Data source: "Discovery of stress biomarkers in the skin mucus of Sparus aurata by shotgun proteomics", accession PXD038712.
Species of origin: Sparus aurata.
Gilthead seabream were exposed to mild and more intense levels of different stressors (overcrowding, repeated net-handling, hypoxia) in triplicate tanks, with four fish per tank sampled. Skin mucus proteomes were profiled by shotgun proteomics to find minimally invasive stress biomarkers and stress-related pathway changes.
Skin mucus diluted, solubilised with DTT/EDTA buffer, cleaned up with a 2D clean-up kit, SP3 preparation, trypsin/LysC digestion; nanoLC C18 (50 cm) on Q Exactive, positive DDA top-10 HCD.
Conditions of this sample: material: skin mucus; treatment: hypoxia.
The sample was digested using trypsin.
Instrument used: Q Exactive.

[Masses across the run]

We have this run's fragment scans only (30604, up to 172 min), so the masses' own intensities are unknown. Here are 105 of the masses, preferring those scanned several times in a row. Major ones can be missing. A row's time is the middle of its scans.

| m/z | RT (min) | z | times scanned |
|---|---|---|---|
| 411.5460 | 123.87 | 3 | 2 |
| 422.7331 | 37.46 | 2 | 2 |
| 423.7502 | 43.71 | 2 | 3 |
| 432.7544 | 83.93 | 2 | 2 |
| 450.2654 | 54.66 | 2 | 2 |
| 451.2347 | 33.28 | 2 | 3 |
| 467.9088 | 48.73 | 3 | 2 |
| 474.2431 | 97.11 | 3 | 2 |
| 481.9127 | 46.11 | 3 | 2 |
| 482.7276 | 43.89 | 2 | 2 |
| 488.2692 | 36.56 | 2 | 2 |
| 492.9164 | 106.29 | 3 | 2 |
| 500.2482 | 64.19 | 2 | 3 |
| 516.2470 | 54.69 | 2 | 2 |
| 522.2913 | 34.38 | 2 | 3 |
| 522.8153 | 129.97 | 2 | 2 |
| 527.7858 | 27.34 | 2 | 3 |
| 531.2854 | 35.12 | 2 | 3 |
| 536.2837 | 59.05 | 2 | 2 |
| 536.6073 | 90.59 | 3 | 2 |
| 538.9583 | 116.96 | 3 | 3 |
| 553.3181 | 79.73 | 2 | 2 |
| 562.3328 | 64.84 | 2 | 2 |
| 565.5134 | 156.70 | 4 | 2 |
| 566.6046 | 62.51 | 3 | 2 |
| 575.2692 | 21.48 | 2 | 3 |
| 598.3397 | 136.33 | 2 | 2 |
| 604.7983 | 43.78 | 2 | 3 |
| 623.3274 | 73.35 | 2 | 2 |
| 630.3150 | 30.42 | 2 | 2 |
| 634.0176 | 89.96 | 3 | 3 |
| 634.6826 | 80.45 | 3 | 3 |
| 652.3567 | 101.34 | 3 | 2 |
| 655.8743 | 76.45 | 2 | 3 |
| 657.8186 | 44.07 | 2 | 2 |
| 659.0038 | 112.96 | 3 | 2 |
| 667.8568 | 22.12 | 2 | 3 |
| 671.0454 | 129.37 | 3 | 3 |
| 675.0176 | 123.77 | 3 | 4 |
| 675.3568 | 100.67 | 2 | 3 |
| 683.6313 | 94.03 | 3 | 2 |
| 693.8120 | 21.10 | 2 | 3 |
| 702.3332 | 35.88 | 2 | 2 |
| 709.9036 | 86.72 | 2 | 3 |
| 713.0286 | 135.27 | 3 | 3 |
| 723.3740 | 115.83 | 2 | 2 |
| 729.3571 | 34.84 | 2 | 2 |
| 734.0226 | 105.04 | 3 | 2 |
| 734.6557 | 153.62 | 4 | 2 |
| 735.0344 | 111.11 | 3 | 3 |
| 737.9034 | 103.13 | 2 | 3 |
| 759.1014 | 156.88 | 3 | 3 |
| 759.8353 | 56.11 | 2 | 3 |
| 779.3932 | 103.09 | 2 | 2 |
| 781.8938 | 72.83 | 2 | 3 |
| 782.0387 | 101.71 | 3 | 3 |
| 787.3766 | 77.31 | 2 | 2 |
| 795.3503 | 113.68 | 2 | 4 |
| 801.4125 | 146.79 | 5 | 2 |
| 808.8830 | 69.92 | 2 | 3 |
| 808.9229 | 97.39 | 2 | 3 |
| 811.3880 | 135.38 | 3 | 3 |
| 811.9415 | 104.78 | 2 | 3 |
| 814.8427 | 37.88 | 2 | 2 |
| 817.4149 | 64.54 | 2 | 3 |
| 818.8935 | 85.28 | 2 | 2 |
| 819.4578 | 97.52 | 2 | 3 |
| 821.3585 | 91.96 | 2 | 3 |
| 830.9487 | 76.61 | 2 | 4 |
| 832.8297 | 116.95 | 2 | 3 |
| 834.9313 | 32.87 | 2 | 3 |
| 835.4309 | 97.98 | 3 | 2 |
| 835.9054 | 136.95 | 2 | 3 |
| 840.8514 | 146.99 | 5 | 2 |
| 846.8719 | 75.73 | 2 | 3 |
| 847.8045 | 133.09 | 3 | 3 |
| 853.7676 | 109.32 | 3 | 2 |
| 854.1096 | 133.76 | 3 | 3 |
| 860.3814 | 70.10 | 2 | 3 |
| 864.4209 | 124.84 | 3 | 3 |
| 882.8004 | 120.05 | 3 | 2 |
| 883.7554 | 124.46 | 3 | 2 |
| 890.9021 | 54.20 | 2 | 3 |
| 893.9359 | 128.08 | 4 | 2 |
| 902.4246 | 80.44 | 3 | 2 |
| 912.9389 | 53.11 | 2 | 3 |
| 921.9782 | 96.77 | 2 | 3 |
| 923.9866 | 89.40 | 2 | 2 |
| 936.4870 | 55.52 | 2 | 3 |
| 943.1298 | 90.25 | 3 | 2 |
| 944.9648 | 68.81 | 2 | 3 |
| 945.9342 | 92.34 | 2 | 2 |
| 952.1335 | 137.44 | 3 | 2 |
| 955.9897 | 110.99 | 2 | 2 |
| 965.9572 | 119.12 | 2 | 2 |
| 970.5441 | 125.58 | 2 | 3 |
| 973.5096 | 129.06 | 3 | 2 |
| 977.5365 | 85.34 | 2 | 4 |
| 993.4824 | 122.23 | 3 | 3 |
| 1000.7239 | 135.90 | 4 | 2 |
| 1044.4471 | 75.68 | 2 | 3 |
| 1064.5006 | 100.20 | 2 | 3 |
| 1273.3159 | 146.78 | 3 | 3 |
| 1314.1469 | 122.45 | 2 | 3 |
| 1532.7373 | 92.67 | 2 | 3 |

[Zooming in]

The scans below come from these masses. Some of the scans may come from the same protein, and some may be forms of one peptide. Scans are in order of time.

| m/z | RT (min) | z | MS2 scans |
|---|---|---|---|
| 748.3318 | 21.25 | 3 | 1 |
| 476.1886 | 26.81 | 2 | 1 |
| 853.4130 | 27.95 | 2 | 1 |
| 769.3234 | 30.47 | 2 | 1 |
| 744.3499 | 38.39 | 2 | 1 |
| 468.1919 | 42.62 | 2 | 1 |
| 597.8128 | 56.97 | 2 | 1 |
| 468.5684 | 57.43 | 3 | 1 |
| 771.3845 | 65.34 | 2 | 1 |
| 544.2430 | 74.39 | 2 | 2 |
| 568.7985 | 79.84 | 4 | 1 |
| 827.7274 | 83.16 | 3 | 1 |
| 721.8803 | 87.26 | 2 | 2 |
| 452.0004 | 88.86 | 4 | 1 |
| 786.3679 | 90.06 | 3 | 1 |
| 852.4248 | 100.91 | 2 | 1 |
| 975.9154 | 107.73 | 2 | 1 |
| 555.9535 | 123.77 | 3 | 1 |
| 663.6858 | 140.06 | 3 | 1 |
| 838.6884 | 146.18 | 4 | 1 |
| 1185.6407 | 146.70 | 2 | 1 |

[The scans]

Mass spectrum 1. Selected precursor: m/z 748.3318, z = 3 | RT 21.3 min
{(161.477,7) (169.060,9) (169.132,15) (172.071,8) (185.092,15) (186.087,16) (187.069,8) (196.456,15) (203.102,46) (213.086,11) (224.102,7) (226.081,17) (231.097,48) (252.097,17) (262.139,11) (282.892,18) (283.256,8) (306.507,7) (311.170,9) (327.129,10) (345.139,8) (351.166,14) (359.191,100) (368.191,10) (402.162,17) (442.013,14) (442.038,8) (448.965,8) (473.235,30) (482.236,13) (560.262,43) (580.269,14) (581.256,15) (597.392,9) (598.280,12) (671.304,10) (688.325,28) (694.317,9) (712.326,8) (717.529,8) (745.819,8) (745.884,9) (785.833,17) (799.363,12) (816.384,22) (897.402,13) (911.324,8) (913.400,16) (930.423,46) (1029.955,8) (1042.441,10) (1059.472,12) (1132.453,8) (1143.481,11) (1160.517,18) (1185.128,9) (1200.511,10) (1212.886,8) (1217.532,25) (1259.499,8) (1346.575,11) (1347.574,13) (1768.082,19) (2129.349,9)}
Proposed sequence: TENGPVNGQEGTENQQSNPDK [99%]
Assignments: 169.060 -> int. EG-H2O | 172.071 -> int. NG | 186.087 -> int. GQ | 187.069 -> int. EG | 203.102 -> a2 | 213.086 -> b2-H2O | 231.097 -> b2 | 262.139 -> y2 | 311.170 -> int. PVN | 327.129 -> b3-H2O | 345.139 -> b3 | 359.191 -> y3 | 368.191 -> int. NGPV | 402.162 -> b4 | 473.235 -> y4 | 560.262 -> y5 | 580.269 -> b6-H2O | 581.256 -> b6-NH3 | 598.280 -> b6 | 671.304 -> y6-NH3 | 688.325 -> y6 | 694.317 -> b7-H2O | 712.326 -> b7 | 799.363 -> y7-NH3 | 816.384 -> y7 | 897.402 -> b9 | 913.400 -> y8-NH3 | 930.423 -> y8 | 1042.441 -> y9-NH3 | 1059.472 -> y9 | 1143.481 -> y10-NH3 | 1160.517 -> y10 | 1200.511 -> y11-NH3 | 1217.532 -> y11 | 1346.575 -> y12 | 1347.574 -> y12 M+1

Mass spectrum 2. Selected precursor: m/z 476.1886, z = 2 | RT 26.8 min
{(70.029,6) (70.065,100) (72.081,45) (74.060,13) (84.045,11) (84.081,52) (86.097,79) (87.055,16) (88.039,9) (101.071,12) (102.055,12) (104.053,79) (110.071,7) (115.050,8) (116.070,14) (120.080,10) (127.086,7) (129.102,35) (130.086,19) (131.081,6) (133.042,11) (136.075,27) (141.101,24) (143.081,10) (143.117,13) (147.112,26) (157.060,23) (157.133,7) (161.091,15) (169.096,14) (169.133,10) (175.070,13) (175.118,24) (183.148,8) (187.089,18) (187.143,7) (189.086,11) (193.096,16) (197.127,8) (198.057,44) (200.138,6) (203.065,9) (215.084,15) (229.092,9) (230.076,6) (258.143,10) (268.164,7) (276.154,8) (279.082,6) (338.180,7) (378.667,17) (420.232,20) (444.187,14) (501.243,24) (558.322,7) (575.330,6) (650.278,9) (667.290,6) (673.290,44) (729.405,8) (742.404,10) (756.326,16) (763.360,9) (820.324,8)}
Proposed sequence: MM[Oxidation]GDYYR [90%]; else M[Oxidation]MGDYYR [10%]
These differ only in where the modification sits.
Assignments for the first candidate: 88.039 -> immonium D | 104.053 -> immonium M | 136.075 -> immonium Y | 175.118 -> y1 | 215.084 -> b2-CH4SO | 279.082 -> b2 | 338.180 -> y2 | 444.187 -> precursor-CH4SO^2+ | 501.243 -> y3 | 673.290 -> y5 | 756.326 -> y6-CH4SO | 820.324 -> y6

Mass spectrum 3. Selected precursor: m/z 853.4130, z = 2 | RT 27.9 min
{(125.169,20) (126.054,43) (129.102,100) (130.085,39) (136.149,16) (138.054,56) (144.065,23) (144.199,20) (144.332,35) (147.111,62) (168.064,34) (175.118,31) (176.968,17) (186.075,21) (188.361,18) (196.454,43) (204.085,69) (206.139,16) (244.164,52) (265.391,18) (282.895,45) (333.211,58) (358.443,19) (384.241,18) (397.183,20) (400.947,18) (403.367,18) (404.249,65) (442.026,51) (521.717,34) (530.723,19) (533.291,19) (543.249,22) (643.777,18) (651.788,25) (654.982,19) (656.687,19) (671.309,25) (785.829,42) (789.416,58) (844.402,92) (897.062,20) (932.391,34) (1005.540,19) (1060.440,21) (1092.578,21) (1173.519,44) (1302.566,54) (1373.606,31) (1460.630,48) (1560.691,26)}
Proposed sequence: ERQEQC[Carbamidomethyl]TQLEASVK [99%]
Assignments: 129.102 -> y1-H2O | 130.085 -> y1-NH3 | 147.111 -> y1 | 333.211 -> y3 | 397.183 -> b3-NH3 | 404.249 -> y4 | 521.717 -> b8-H2O^2+ | 530.723 -> b8^2+ | 533.291 -> y5 | 543.249 -> b4 | 651.788 -> b10^2+ | 671.309 -> b5 | 844.402 -> precursor-H2O^2+ | 932.391 -> b7 | 1060.440 -> b8 | 1173.519 -> b9 | 1302.566 -> b10 | 1373.606 -> b11 | 1460.630 -> b12

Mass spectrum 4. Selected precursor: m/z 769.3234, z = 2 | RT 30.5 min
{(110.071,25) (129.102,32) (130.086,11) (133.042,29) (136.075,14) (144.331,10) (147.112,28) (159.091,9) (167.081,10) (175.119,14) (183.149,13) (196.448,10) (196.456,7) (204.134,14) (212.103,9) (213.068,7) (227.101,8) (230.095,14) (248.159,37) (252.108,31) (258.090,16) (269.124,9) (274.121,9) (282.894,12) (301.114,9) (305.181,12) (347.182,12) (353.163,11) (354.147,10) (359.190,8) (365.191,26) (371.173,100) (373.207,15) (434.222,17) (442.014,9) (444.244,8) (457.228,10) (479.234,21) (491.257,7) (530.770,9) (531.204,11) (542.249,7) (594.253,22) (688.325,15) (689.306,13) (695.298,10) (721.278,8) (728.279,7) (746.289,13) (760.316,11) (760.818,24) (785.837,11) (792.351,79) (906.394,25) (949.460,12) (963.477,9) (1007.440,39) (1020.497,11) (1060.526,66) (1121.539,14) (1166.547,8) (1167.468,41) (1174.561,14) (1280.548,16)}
Proposed sequence: C[Carbamidomethyl]PLC[Carbamidomethyl]TNPTC[Carbamidomethyl]GETK [99%]
Assignments: 129.102 -> y1-H2O | 130.086 -> y1-NH3 | 133.042 -> a1 | 147.112 -> y1 | 212.103 -> int. NP | 230.095 -> a2 | 248.159 -> y2 | 258.090 -> b2 | 274.121 -> int. LC[Carbamidomethyl] | 353.163 -> b3-H2O | 359.190 -> y3-H2O | 371.173 -> b3 | 434.222 -> y4 | 531.204 -> b4 | 594.253 -> y5 | 689.306 -> y12^2+ | 695.298 -> y6 | 728.279 -> b6-H2O | 746.289 -> b6 | 760.316 -> precursor-H2O^2+ | 792.351 -> y7 | 906.394 -> y8 | 1007.440 -> y9 | 1167.468 -> y10 | 1280.548 -> y11

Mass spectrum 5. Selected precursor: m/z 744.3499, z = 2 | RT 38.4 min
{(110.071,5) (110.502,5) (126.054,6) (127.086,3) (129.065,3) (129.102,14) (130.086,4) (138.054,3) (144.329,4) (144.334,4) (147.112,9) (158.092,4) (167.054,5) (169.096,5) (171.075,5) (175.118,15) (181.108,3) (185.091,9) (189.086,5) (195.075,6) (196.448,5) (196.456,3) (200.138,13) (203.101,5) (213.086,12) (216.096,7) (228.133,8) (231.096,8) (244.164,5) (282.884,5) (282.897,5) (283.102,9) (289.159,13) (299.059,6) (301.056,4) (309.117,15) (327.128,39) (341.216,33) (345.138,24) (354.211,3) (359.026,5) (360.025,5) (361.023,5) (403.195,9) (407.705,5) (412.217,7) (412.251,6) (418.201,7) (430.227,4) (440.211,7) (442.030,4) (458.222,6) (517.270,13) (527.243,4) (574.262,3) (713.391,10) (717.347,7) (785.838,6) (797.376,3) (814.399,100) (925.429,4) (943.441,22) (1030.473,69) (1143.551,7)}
Proposed sequence: ETNLSEPAEVENR [99%]
Assignments: 158.092 -> y1-NH3 | 169.096 -> int. PA | 175.118 -> y1 | 200.138 -> int. NL-CO | 203.101 -> a2 | 213.086 -> b2-H2O | 216.096 -> int. TN | 228.133 -> int. NL | 231.096 -> b2 | 289.159 -> y2 | 327.128 -> b3-H2O | 345.138 -> b3 | 407.705 -> y7^2+ | 418.201 -> y3 | 430.227 -> a4 | 440.211 -> b4-H2O | 458.222 -> b4 | 517.270 -> y4 | 527.243 -> b5-H2O | 717.347 -> y6 | 797.376 -> y7-NH3 | 814.399 -> y7 | 925.429 -> y8-H2O | 943.441 -> y8 | 1030.473 -> y9 | 1143.551 -> y10

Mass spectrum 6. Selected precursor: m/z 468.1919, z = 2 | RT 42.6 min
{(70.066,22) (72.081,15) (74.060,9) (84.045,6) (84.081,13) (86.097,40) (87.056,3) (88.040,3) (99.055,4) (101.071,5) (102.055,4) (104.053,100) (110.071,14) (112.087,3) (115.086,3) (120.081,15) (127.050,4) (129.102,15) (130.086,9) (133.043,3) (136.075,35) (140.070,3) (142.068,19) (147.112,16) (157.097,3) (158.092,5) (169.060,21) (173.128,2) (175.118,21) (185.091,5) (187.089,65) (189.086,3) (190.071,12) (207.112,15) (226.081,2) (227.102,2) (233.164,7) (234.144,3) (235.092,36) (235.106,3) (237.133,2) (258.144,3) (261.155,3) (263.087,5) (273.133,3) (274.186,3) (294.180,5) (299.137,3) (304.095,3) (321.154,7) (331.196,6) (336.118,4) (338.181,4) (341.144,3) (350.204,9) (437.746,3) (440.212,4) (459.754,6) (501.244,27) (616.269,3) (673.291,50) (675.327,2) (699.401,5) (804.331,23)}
Relative to scan 2, the neutral mass is about 15.99 Da lighter. Recurring here: scan 2's y1, y2, y3 and y5. Moved by the same mass: scan 2's b2 to 263.087, y6 to 804.331.
Proposed sequence: MMGDYYR [99%]
Assignments: 88.040 -> immonium D | 104.053 -> immonium M | 112.087 -> immonium R-NH3 | 136.075 -> immonium Y | 158.092 -> y1-NH3 | 175.118 -> y1 | 235.092 -> a2 | 263.087 -> b2 | 304.095 -> int. MGD | 321.154 -> y2-NH3 | 336.118 -> int. GDY | 338.181 -> y2 | 501.244 -> y3 | 616.269 -> y4 | 673.291 -> y5 | 804.331 -> y6

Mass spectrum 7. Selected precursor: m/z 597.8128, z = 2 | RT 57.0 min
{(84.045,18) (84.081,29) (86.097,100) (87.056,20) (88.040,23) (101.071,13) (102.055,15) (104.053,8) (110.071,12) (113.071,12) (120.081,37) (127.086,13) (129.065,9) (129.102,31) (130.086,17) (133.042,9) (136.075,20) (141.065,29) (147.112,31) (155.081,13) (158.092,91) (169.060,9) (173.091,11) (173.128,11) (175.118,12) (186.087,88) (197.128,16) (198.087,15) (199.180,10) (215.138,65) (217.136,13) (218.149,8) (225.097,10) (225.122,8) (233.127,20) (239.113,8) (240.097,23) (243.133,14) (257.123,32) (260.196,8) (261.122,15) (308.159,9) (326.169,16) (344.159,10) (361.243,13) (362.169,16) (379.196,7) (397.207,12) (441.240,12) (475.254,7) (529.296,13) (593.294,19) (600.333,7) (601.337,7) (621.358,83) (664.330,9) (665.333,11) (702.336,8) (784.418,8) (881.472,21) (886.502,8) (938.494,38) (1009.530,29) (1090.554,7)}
Proposed sequence: NAAGPYPYTLK [99%]
Assignments: 84.081 -> immonium K-NH3 | 86.097 -> immonium L/I | 87.056 -> a1 | 101.071 -> int. AG-CO | 127.086 -> int. GP-CO | 129.065 -> int. AG | 129.102 -> y1-H2O | 130.086 -> y1-NH3 | 136.075 -> immonium Y | 147.112 -> y1 | 155.081 -> int. GP | 158.092 -> a2 | 169.060 -> b2-NH3 | 186.087 -> b2 | 197.128 -> int. TL-H2O | 215.138 -> int. TL | 233.127 -> int. PY-CO | 239.113 -> b3-H2O | 240.097 -> b3-NH3 | 257.123 -> b3 | 260.196 -> y2 | 261.122 -> int. PY | 344.159 -> int. PYT-H2O | 361.243 -> y3 | 362.169 -> int. PYT | 441.240 -> y7^2+ | 475.254 -> int. PYTL | 621.358 -> y5 | 784.418 -> y6 | 881.472 -> y7 | 938.494 -> y8 | 1009.530 -> y9

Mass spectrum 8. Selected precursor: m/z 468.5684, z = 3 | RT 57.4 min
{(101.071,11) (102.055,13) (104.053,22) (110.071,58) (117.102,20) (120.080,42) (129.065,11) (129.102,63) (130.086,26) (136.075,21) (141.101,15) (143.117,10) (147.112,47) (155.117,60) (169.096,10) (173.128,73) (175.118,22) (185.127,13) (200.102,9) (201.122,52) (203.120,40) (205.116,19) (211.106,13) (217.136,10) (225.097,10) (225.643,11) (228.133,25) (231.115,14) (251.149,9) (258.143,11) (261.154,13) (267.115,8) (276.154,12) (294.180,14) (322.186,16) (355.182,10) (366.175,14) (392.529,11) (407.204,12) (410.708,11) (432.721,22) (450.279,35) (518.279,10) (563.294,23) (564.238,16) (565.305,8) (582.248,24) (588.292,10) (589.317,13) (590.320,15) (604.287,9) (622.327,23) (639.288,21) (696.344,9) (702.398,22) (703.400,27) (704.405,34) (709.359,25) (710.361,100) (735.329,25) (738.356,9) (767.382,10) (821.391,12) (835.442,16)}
Proposed sequence: DLHSELSGDFRK [99%]
Assignments: 102.055 -> immonium E | 110.071 -> immonium H | 120.080 -> immonium F | 129.102 -> y1-H2O | 130.086 -> y1-NH3 | 147.112 -> y1 | 201.122 -> a2 | 211.106 -> b2-H2O | 225.643 -> y3^2+ | 258.143 -> int. LSG | 355.182 -> y6^2+ | 366.175 -> b3 | 392.529 -> y10^3+ | 450.279 -> y3 | 564.238 -> b5-H2O | 565.305 -> y4 | 582.248 -> b5 | 588.292 -> y10^2+ | 622.327 -> y5 | 709.359 -> y6

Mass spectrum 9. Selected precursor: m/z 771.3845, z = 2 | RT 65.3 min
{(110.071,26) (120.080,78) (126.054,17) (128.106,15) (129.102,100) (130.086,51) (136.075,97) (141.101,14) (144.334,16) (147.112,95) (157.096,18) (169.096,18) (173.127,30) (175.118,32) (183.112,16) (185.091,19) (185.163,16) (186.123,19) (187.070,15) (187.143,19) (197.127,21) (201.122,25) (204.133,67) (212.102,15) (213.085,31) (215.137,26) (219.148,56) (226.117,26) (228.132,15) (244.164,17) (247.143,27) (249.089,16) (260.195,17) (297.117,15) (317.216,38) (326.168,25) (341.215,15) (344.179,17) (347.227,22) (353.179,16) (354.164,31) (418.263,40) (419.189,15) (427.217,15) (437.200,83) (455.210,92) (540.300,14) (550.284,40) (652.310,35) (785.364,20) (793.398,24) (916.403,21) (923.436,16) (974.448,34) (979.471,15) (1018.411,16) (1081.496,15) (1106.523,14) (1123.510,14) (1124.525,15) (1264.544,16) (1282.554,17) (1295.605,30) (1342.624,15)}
Proposed sequence: FVNEADRDTFSLK [90%]
Assignments: 120.080 -> immonium F | 129.102 -> y1-H2O | 130.086 -> y1-NH3 | 147.112 -> y1 | 219.148 -> a2 | 247.143 -> b2 | 260.195 -> y2 | 347.227 -> y3 | 1264.544 -> b11-H2O | 1282.554 -> b11 | 1295.605 -> y11

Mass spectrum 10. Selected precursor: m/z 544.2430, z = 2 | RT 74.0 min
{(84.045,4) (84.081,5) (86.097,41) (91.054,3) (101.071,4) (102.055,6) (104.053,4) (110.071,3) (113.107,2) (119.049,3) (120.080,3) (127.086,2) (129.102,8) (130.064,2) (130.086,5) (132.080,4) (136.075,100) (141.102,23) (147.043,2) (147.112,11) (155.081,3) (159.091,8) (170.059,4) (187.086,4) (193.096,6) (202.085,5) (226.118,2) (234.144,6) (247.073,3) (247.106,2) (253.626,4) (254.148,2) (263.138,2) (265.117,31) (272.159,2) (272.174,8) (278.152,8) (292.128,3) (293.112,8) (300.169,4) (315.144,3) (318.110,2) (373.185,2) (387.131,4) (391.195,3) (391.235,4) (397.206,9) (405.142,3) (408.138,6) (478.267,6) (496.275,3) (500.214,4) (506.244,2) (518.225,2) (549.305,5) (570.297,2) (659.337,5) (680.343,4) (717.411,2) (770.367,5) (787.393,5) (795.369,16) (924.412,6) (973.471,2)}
Proposed sequence: YEDMASLMK [99%]
Assignments: 84.045 -> immonium E-H2O | 84.081 -> immonium K-NH3 | 86.097 -> immonium L/I | 102.055 -> immonium E | 104.053 -> immonium M | 129.102 -> y1-H2O | 130.086 -> y1-NH3 | 136.075 -> immonium Y | 147.112 -> y1 | 247.073 -> int. DM | 254.148 -> int. ASL-H2O | 265.117 -> a2 | 272.159 -> int. ASL | 278.152 -> y2 | 293.112 -> b2 | 318.110 -> int. DMA | 391.235 -> y3 | 405.142 -> int. DMAS | 408.138 -> b3 | 478.267 -> y4 | 549.305 -> y5 | 680.343 -> y6 | 795.369 -> y7 | 924.412 -> y8

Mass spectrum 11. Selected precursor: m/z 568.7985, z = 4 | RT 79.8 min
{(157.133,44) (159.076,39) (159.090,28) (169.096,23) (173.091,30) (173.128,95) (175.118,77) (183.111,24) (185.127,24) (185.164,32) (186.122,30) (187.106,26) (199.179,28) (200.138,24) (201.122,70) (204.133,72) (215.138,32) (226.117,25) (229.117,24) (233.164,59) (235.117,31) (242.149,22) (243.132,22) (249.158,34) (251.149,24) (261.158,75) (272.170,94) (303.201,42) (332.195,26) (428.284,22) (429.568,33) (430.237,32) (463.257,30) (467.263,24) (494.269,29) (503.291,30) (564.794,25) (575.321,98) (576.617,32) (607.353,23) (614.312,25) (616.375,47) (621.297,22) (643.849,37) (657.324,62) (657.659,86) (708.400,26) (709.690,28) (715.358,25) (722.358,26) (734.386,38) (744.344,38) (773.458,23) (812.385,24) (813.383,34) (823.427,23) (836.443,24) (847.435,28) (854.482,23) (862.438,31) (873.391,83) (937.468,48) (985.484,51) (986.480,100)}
Proposed sequence: LDRETEELHHDRVPLEVGK [99%]
Assignments: 186.122 -> y2-H2O | 187.106 -> y2-NH3 | 201.122 -> a2 | 204.133 -> y2 | 229.117 -> b2 | 303.201 -> y3 | 429.568 -> y11^3+ | 467.263 -> y12^3+ | 575.321 -> y10^2+ | 576.617 -> b14^3+ | 614.312 -> b15^3+ | 643.849 -> y11^2+ | 657.324 -> b16^3+ | 657.659 -> b16^3+ M+1 | 744.344 -> b6 | 873.391 -> b7 | 985.484 -> b16^2+ | 986.480 -> b8

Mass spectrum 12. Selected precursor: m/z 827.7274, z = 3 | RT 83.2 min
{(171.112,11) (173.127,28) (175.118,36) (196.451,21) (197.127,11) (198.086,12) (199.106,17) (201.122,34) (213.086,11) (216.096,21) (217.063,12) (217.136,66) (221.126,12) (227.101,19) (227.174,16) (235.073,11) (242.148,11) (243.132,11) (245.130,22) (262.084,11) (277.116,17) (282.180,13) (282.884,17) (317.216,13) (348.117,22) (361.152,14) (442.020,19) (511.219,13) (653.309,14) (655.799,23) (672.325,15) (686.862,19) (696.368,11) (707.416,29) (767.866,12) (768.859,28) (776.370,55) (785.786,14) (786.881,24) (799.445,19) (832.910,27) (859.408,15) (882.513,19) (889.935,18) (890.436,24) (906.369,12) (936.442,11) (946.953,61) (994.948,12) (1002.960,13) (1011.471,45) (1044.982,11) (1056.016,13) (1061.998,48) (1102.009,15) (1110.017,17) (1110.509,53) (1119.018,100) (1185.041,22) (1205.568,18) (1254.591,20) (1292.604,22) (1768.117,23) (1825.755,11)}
Proposed sequence: LMNTENNLLQTREEEGGTFER [90%]
Assignments: 175.118 -> y1 | 198.086 -> int. NT-H2O | 216.096 -> int. NT | 217.136 -> a2 | 227.174 -> int. LL | 242.148 -> int. LQ | 245.130 -> b2 | 277.116 -> int. FE | 655.799 -> y11^2+ | 776.370 -> y13^2+ | 832.910 -> y14^2+ | 889.935 -> y15^2+ | 890.436 -> y15^2+ M+1 | 946.953 -> y16^2+ | 1002.960 -> y17-NH3^2+ | 1011.471 -> y17^2+ | 1061.998 -> y18^2+ | 1110.017 -> y19-H2O^2+ | 1110.509 -> y19-NH3^2+ | 1119.018 -> y19^2+

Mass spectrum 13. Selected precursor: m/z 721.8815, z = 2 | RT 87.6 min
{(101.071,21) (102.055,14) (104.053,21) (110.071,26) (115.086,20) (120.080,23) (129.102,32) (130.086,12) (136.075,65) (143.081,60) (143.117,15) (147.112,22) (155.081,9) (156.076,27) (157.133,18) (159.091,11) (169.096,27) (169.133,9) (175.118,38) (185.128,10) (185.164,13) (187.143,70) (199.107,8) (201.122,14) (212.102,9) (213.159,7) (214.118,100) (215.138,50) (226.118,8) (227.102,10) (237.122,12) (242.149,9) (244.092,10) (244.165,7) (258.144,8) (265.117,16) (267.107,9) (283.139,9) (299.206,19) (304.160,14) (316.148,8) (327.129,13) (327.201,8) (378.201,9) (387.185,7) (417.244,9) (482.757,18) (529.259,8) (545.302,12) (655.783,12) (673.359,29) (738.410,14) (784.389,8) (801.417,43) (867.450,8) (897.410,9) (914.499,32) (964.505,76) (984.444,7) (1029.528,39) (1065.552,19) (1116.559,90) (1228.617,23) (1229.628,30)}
Proposed sequence: AAALSDIQQQLER [99%]
Assignments: 101.071 -> immonium Q | 102.055 -> immonium E | 115.086 -> a2 | 143.081 -> b2 | 175.118 -> y1 | 214.118 -> b3 | 299.206 -> a4 | 304.160 -> y2 | 316.148 -> int. LSD | 327.201 -> b4 | 387.185 -> int. ALSD | 417.244 -> y3 | 529.259 -> b6 | 545.302 -> y4 | 673.359 -> y5 | 784.389 -> y6-NH3 | 801.417 -> y6 | 914.499 -> y7 | 1029.528 -> y8 | 1116.559 -> y9

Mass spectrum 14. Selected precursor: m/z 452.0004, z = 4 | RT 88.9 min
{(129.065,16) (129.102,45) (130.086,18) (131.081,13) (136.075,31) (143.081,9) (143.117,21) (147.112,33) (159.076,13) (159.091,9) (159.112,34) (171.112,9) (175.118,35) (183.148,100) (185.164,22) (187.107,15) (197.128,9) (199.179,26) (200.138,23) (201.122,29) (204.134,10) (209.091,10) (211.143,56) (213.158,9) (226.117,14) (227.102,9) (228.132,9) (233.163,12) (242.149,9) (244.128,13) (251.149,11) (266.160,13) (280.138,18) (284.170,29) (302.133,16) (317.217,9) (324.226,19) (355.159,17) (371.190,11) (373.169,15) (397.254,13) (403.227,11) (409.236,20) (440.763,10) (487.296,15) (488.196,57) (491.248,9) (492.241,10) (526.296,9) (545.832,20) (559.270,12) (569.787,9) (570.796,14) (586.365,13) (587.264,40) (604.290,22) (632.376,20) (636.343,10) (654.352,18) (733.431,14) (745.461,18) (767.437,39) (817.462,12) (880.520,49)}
Proposed sequence: DKEDVQPIILQELHK [99%]
Assignments: 129.102 -> y1-H2O | 130.086 -> y1-NH3 | 147.112 -> y1 | 226.117 -> b2-H2O | 227.102 -> b2-NH3 | 244.128 -> b2 | 266.160 -> y2-H2O | 284.170 -> y2 | 324.226 -> int. PII | 355.159 -> b3-H2O | 371.190 -> int. LQE | 373.169 -> b3 | 397.254 -> y3 | 440.763 -> y7^2+ | 488.196 -> b4 | 526.296 -> y4 | 545.832 -> y9^2+ | 559.270 -> a5 | 587.264 -> b5 | 636.343 -> y5-H2O | 654.352 -> y5 | 767.437 -> y6 | 880.520 -> y7

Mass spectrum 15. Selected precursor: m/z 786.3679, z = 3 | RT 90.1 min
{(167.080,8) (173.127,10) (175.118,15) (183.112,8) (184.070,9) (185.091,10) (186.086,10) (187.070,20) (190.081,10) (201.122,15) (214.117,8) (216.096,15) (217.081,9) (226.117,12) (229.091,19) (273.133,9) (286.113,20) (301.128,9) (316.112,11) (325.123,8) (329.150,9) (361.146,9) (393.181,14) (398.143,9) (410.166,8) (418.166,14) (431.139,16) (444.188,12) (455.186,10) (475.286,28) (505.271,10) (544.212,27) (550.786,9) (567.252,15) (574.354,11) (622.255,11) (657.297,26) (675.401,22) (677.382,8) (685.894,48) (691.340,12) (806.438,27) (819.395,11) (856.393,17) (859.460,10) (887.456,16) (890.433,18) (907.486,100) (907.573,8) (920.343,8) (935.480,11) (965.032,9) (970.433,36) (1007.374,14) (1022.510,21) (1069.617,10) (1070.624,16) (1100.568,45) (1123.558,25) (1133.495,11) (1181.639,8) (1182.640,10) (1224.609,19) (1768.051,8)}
Proposed sequence: HYDQLQANYTTSEMTVSQLK [90%]
Assignments: 273.133 -> a2 | 301.128 -> b2 | 329.150 -> b5^2+ | 393.181 -> b6^2+ | 398.143 -> b3-H2O | 475.286 -> y4 | 544.212 -> b4 | 567.252 -> b9^2+ | 574.354 -> y5 | 657.297 -> b5 | 675.401 -> y6 | 806.438 -> y7 | 856.393 -> b7 | 935.480 -> y8 | 970.433 -> b8 | 1022.510 -> y9 | 1123.558 -> y10 | 1133.495 -> b9 | 1224.609 -> y11

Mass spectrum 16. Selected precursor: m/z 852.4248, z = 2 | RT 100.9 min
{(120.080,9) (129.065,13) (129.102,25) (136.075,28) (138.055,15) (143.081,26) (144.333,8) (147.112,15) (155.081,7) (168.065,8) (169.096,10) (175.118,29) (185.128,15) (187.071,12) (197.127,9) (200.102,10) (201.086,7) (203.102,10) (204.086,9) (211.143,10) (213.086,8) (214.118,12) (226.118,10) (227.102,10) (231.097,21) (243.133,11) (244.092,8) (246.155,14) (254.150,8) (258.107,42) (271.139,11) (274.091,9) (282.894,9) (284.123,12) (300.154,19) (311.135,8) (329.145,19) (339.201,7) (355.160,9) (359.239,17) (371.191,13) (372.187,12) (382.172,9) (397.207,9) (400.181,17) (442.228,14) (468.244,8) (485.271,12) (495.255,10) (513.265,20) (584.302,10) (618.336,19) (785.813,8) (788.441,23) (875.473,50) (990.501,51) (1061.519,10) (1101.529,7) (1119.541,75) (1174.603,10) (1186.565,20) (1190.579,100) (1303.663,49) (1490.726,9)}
Proposed sequence: unidentified

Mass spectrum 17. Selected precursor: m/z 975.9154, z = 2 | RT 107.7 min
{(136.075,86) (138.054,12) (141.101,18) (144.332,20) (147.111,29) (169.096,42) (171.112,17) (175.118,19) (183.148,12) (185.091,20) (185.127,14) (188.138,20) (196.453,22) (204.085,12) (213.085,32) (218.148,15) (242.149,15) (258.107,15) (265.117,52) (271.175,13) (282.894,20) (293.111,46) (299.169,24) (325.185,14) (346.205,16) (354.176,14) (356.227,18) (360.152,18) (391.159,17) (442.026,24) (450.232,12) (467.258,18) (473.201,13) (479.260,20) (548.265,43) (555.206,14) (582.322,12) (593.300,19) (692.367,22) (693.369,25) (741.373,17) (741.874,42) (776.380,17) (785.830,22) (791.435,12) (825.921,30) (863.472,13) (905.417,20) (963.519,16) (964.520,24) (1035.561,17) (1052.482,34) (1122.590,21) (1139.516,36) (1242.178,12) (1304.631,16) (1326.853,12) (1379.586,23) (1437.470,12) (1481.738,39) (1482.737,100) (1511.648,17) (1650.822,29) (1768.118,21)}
Proposed sequence: YEFDQESFEDISDQAK [99%]
Assignments: 136.075 -> immonium Y | 147.111 -> y1 | 218.148 -> y2 | 265.117 -> a2 | 293.111 -> b2 | 346.205 -> y3 | 391.159 -> int. FDQ | 548.265 -> y5 | 555.206 -> b4 | 776.380 -> y7 | 905.417 -> y8 | 1052.482 -> y9 | 1139.516 -> y10 | 1379.586 -> y12-NH3 | 1511.648 -> y13

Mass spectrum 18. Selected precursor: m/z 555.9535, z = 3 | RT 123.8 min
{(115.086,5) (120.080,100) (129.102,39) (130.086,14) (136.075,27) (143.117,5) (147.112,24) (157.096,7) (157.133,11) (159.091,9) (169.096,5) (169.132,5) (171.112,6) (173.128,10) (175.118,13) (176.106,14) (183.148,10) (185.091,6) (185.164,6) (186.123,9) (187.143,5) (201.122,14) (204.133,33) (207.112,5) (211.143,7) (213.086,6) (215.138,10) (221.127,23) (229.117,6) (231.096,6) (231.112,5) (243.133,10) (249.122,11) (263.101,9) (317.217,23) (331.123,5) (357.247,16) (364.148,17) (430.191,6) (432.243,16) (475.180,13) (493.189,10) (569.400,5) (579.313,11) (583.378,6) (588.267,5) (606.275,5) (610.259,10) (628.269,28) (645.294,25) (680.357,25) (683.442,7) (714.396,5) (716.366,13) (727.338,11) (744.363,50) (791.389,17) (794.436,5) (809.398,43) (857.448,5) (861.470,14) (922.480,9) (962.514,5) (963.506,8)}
Proposed sequence: KWDTNVIETFDIGK [99%]
Assignments: 120.080 -> immonium F | 129.102 -> y1-H2O | 130.086 -> y1-NH3 | 143.117 -> int. IG-CO | 147.112 -> y1 | 159.091 -> immonium W | 171.112 -> int. IG | 186.123 -> y2-H2O | 201.122 -> int. DI-CO | 204.133 -> y2 | 213.086 -> int. ET-H2O | 215.138 -> int. IE-CO | 221.127 -> int. TF-CO | 229.117 -> int. DI | 231.096 -> int. ET | 231.112 -> int. TF-H2O | 243.133 -> int. IE | 249.122 -> int. TF | 263.101 -> int. FD | 317.217 -> y3 | 331.123 -> int. DTN | 364.148 -> int. TFD | 430.191 -> int. DTNV | 432.243 -> y4 | 493.189 -> int. ETFD | 579.313 -> y5 | 628.269 -> b5-NH3 | 645.294 -> b5 | 680.357 -> y6 | 716.366 -> a6 | 727.338 -> b6-NH3 | 744.363 -> b6 | 791.389 -> y7-H2O | 809.398 -> y7 | 857.448 -> b7 | 922.480 -> y8

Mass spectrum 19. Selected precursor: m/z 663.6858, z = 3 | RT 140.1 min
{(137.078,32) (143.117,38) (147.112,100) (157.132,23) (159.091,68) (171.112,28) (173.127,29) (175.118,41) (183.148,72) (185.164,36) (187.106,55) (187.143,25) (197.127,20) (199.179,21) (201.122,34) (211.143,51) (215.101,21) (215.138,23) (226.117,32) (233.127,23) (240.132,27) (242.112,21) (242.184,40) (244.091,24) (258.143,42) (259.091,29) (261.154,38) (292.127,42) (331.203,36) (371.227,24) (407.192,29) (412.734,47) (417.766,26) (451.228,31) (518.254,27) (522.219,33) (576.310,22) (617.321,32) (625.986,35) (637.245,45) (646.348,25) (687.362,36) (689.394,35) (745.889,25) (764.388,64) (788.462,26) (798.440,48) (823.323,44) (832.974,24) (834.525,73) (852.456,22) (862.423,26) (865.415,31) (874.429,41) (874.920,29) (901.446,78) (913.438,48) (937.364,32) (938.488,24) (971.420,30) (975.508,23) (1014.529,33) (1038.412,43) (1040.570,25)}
Proposed sequence: LKEEYQALIHFVEQNK [99%]
Assignments: 147.112 -> y1 | 242.184 -> b2 | 261.154 -> y2 | 371.227 -> b3 | 451.228 -> y7^2+ | 518.254 -> y4 | 617.321 -> y5 | 625.986 -> y15^3+ | 764.388 -> y6 | 862.423 -> b7 | 874.429 -> y14^2+ | 901.446 -> y7 | 975.508 -> b8 | 1014.529 -> y8

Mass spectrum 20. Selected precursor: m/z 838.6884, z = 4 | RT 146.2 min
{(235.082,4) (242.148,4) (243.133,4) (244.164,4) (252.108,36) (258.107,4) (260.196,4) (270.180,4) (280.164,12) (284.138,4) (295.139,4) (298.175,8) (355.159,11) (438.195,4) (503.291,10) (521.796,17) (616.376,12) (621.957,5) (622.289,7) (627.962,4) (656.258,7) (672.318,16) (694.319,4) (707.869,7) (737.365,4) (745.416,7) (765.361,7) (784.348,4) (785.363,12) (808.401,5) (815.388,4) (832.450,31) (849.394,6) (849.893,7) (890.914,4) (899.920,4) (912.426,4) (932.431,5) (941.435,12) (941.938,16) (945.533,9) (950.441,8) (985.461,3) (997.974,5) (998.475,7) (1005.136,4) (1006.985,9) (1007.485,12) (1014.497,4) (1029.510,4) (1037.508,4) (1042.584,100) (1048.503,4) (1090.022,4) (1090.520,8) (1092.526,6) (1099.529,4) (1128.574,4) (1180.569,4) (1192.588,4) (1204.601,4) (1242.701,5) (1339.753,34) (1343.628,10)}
Proposed sequence: HNPC[Carbamidomethyl]FKPWLYPEQTTLPSIPLSELSIQR [99%]
Assignments: 235.082 -> b2-NH3 | 242.148 -> int. IQ | 243.133 -> int. EL | 252.108 -> b2 | 258.107 -> int. EQ | 280.164 -> int. LPS-H2O | 284.138 -> int. PW | 298.175 -> int. LPS | 355.159 -> int. PEQ | 503.291 -> y4 | 521.796 -> y9^2+ | 616.376 -> y5 | 656.258 -> b5 | 672.318 -> b10^2+ | 745.416 -> y6 | 784.348 -> b6 | 785.363 -> b12^2+ | 832.450 -> y7 | 849.394 -> b13^2+ | 849.893 -> b13^2+ M+1 | 890.914 -> b14-H2O^2+ | 899.920 -> b14^2+ | 941.435 -> b15-H2O^2+ | 941.938 -> b15-H2O^2+ M+1 | 945.533 -> y8 | 950.441 -> b15^2+ | 997.974 -> b16-H2O^2+ | 998.475 -> b16-NH3^2+ | 1006.985 -> b16^2+ | 1007.485 -> b16^2+ M+1 | 1042.584 -> y9 | 1090.022 -> b18-H2O^2+ | 1090.520 -> b18-NH3^2+ | 1180.569 -> b9 | 1242.701 -> y11 | 1339.753 -> y12 | 1343.628 -> b10

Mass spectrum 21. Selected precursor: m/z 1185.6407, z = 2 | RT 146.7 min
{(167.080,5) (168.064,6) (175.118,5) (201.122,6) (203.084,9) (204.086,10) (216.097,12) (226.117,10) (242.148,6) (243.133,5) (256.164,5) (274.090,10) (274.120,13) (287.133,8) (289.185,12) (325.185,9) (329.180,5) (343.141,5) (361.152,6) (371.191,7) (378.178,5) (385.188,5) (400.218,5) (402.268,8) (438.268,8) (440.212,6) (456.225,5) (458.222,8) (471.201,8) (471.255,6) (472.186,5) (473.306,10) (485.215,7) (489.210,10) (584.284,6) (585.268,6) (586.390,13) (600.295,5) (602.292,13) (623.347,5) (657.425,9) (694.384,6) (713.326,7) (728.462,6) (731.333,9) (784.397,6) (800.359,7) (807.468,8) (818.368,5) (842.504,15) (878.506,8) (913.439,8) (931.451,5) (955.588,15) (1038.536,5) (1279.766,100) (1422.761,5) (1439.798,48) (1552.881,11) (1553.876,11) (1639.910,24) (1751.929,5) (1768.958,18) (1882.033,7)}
Proposed sequence: unknown

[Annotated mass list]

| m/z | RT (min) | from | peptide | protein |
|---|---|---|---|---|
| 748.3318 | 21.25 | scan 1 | TENGPVNGQEGTENQQSNPDK | HSPA4 |
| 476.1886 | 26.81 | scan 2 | MM[Oxidation]GDYYR (site uncertain) | ywhaz |
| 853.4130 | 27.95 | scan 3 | ERQEQC[Carbamidomethyl]TQLEASVK | EEA1 |
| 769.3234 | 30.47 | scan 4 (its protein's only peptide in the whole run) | C[Carbamidomethyl]PLC[Carbamidomethyl]TNPTC[Carbamidomethyl]GETK | FECH (rests on one peptide) |
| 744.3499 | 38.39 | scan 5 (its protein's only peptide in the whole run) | ETNLSEPAEVENR | POLR3F (rests on one peptide) |
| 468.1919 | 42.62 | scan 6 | MMGDYYR | ywhaz |
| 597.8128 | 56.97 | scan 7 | NAAGPYPYTLK | a variant or close relative of HNRNPL |
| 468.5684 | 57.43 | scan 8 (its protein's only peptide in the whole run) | DLHSELSGDFRK | ANXA11 (rests on one peptide) |
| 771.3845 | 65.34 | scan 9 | FVNEADRDTFSLK | HSPA4 |
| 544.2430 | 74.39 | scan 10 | YEDMASLMK | ywhaz |
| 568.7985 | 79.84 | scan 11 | LDRETEELHHDRVPLEVGK | EDF1 |
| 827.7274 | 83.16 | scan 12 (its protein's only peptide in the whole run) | LMNTENNLLQTREEEGGTFER | DEPTOR (rests on one peptide) |
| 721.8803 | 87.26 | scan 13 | AAALSDIQQQLER | EEA1 |
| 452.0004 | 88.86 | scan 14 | DKEDVQPIILQELHK | RNLS |
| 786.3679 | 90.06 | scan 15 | HYDQLQANYTTSEMTVSQLK | a variant or close relative of EEA1 |
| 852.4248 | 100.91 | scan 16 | unassigned | - |
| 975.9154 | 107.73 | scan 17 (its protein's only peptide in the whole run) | YEFDQESFEDISDQAK | Myosin light chain kinase, smooth muscle-like (A0A671YL83) (rests on one peptide) |
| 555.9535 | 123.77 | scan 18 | KWDTNVIETFDIGK | STARD10 |
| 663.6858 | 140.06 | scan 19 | LKEEYQALIHFVEQNK | UFC1 |
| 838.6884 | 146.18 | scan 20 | HNPC[Carbamidomethyl]FKPWLYPEQTTLPSIPLSELSIQR | STARD10 |
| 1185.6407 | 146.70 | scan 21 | unassigned | - |

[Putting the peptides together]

- Scans 1 and 9: 2 peptides of Heat shock protein 4a (HSPA4, A0A671TS23). These scans cover residues 637-649 and 796-816 of its 837 residues.
- Scans 2, 6 and 10: 2 peptides of 14-3-3 domain-containing protein (ywhaz, A0A671TNW1). These scans cover residues 20-28 and 122-128 of its 247 residues.
- Scans 3, 13 and 15: 3 peptides of Early endosome antigen 1 (EEA1, A0A671X967) or of its close relatives.
- Scans 18 and 20: 2 peptides of START domain-containing protein 10 (STARD10, A0A671VT45). These scans cover residues 143-156 and 278-305 of its 328 residues.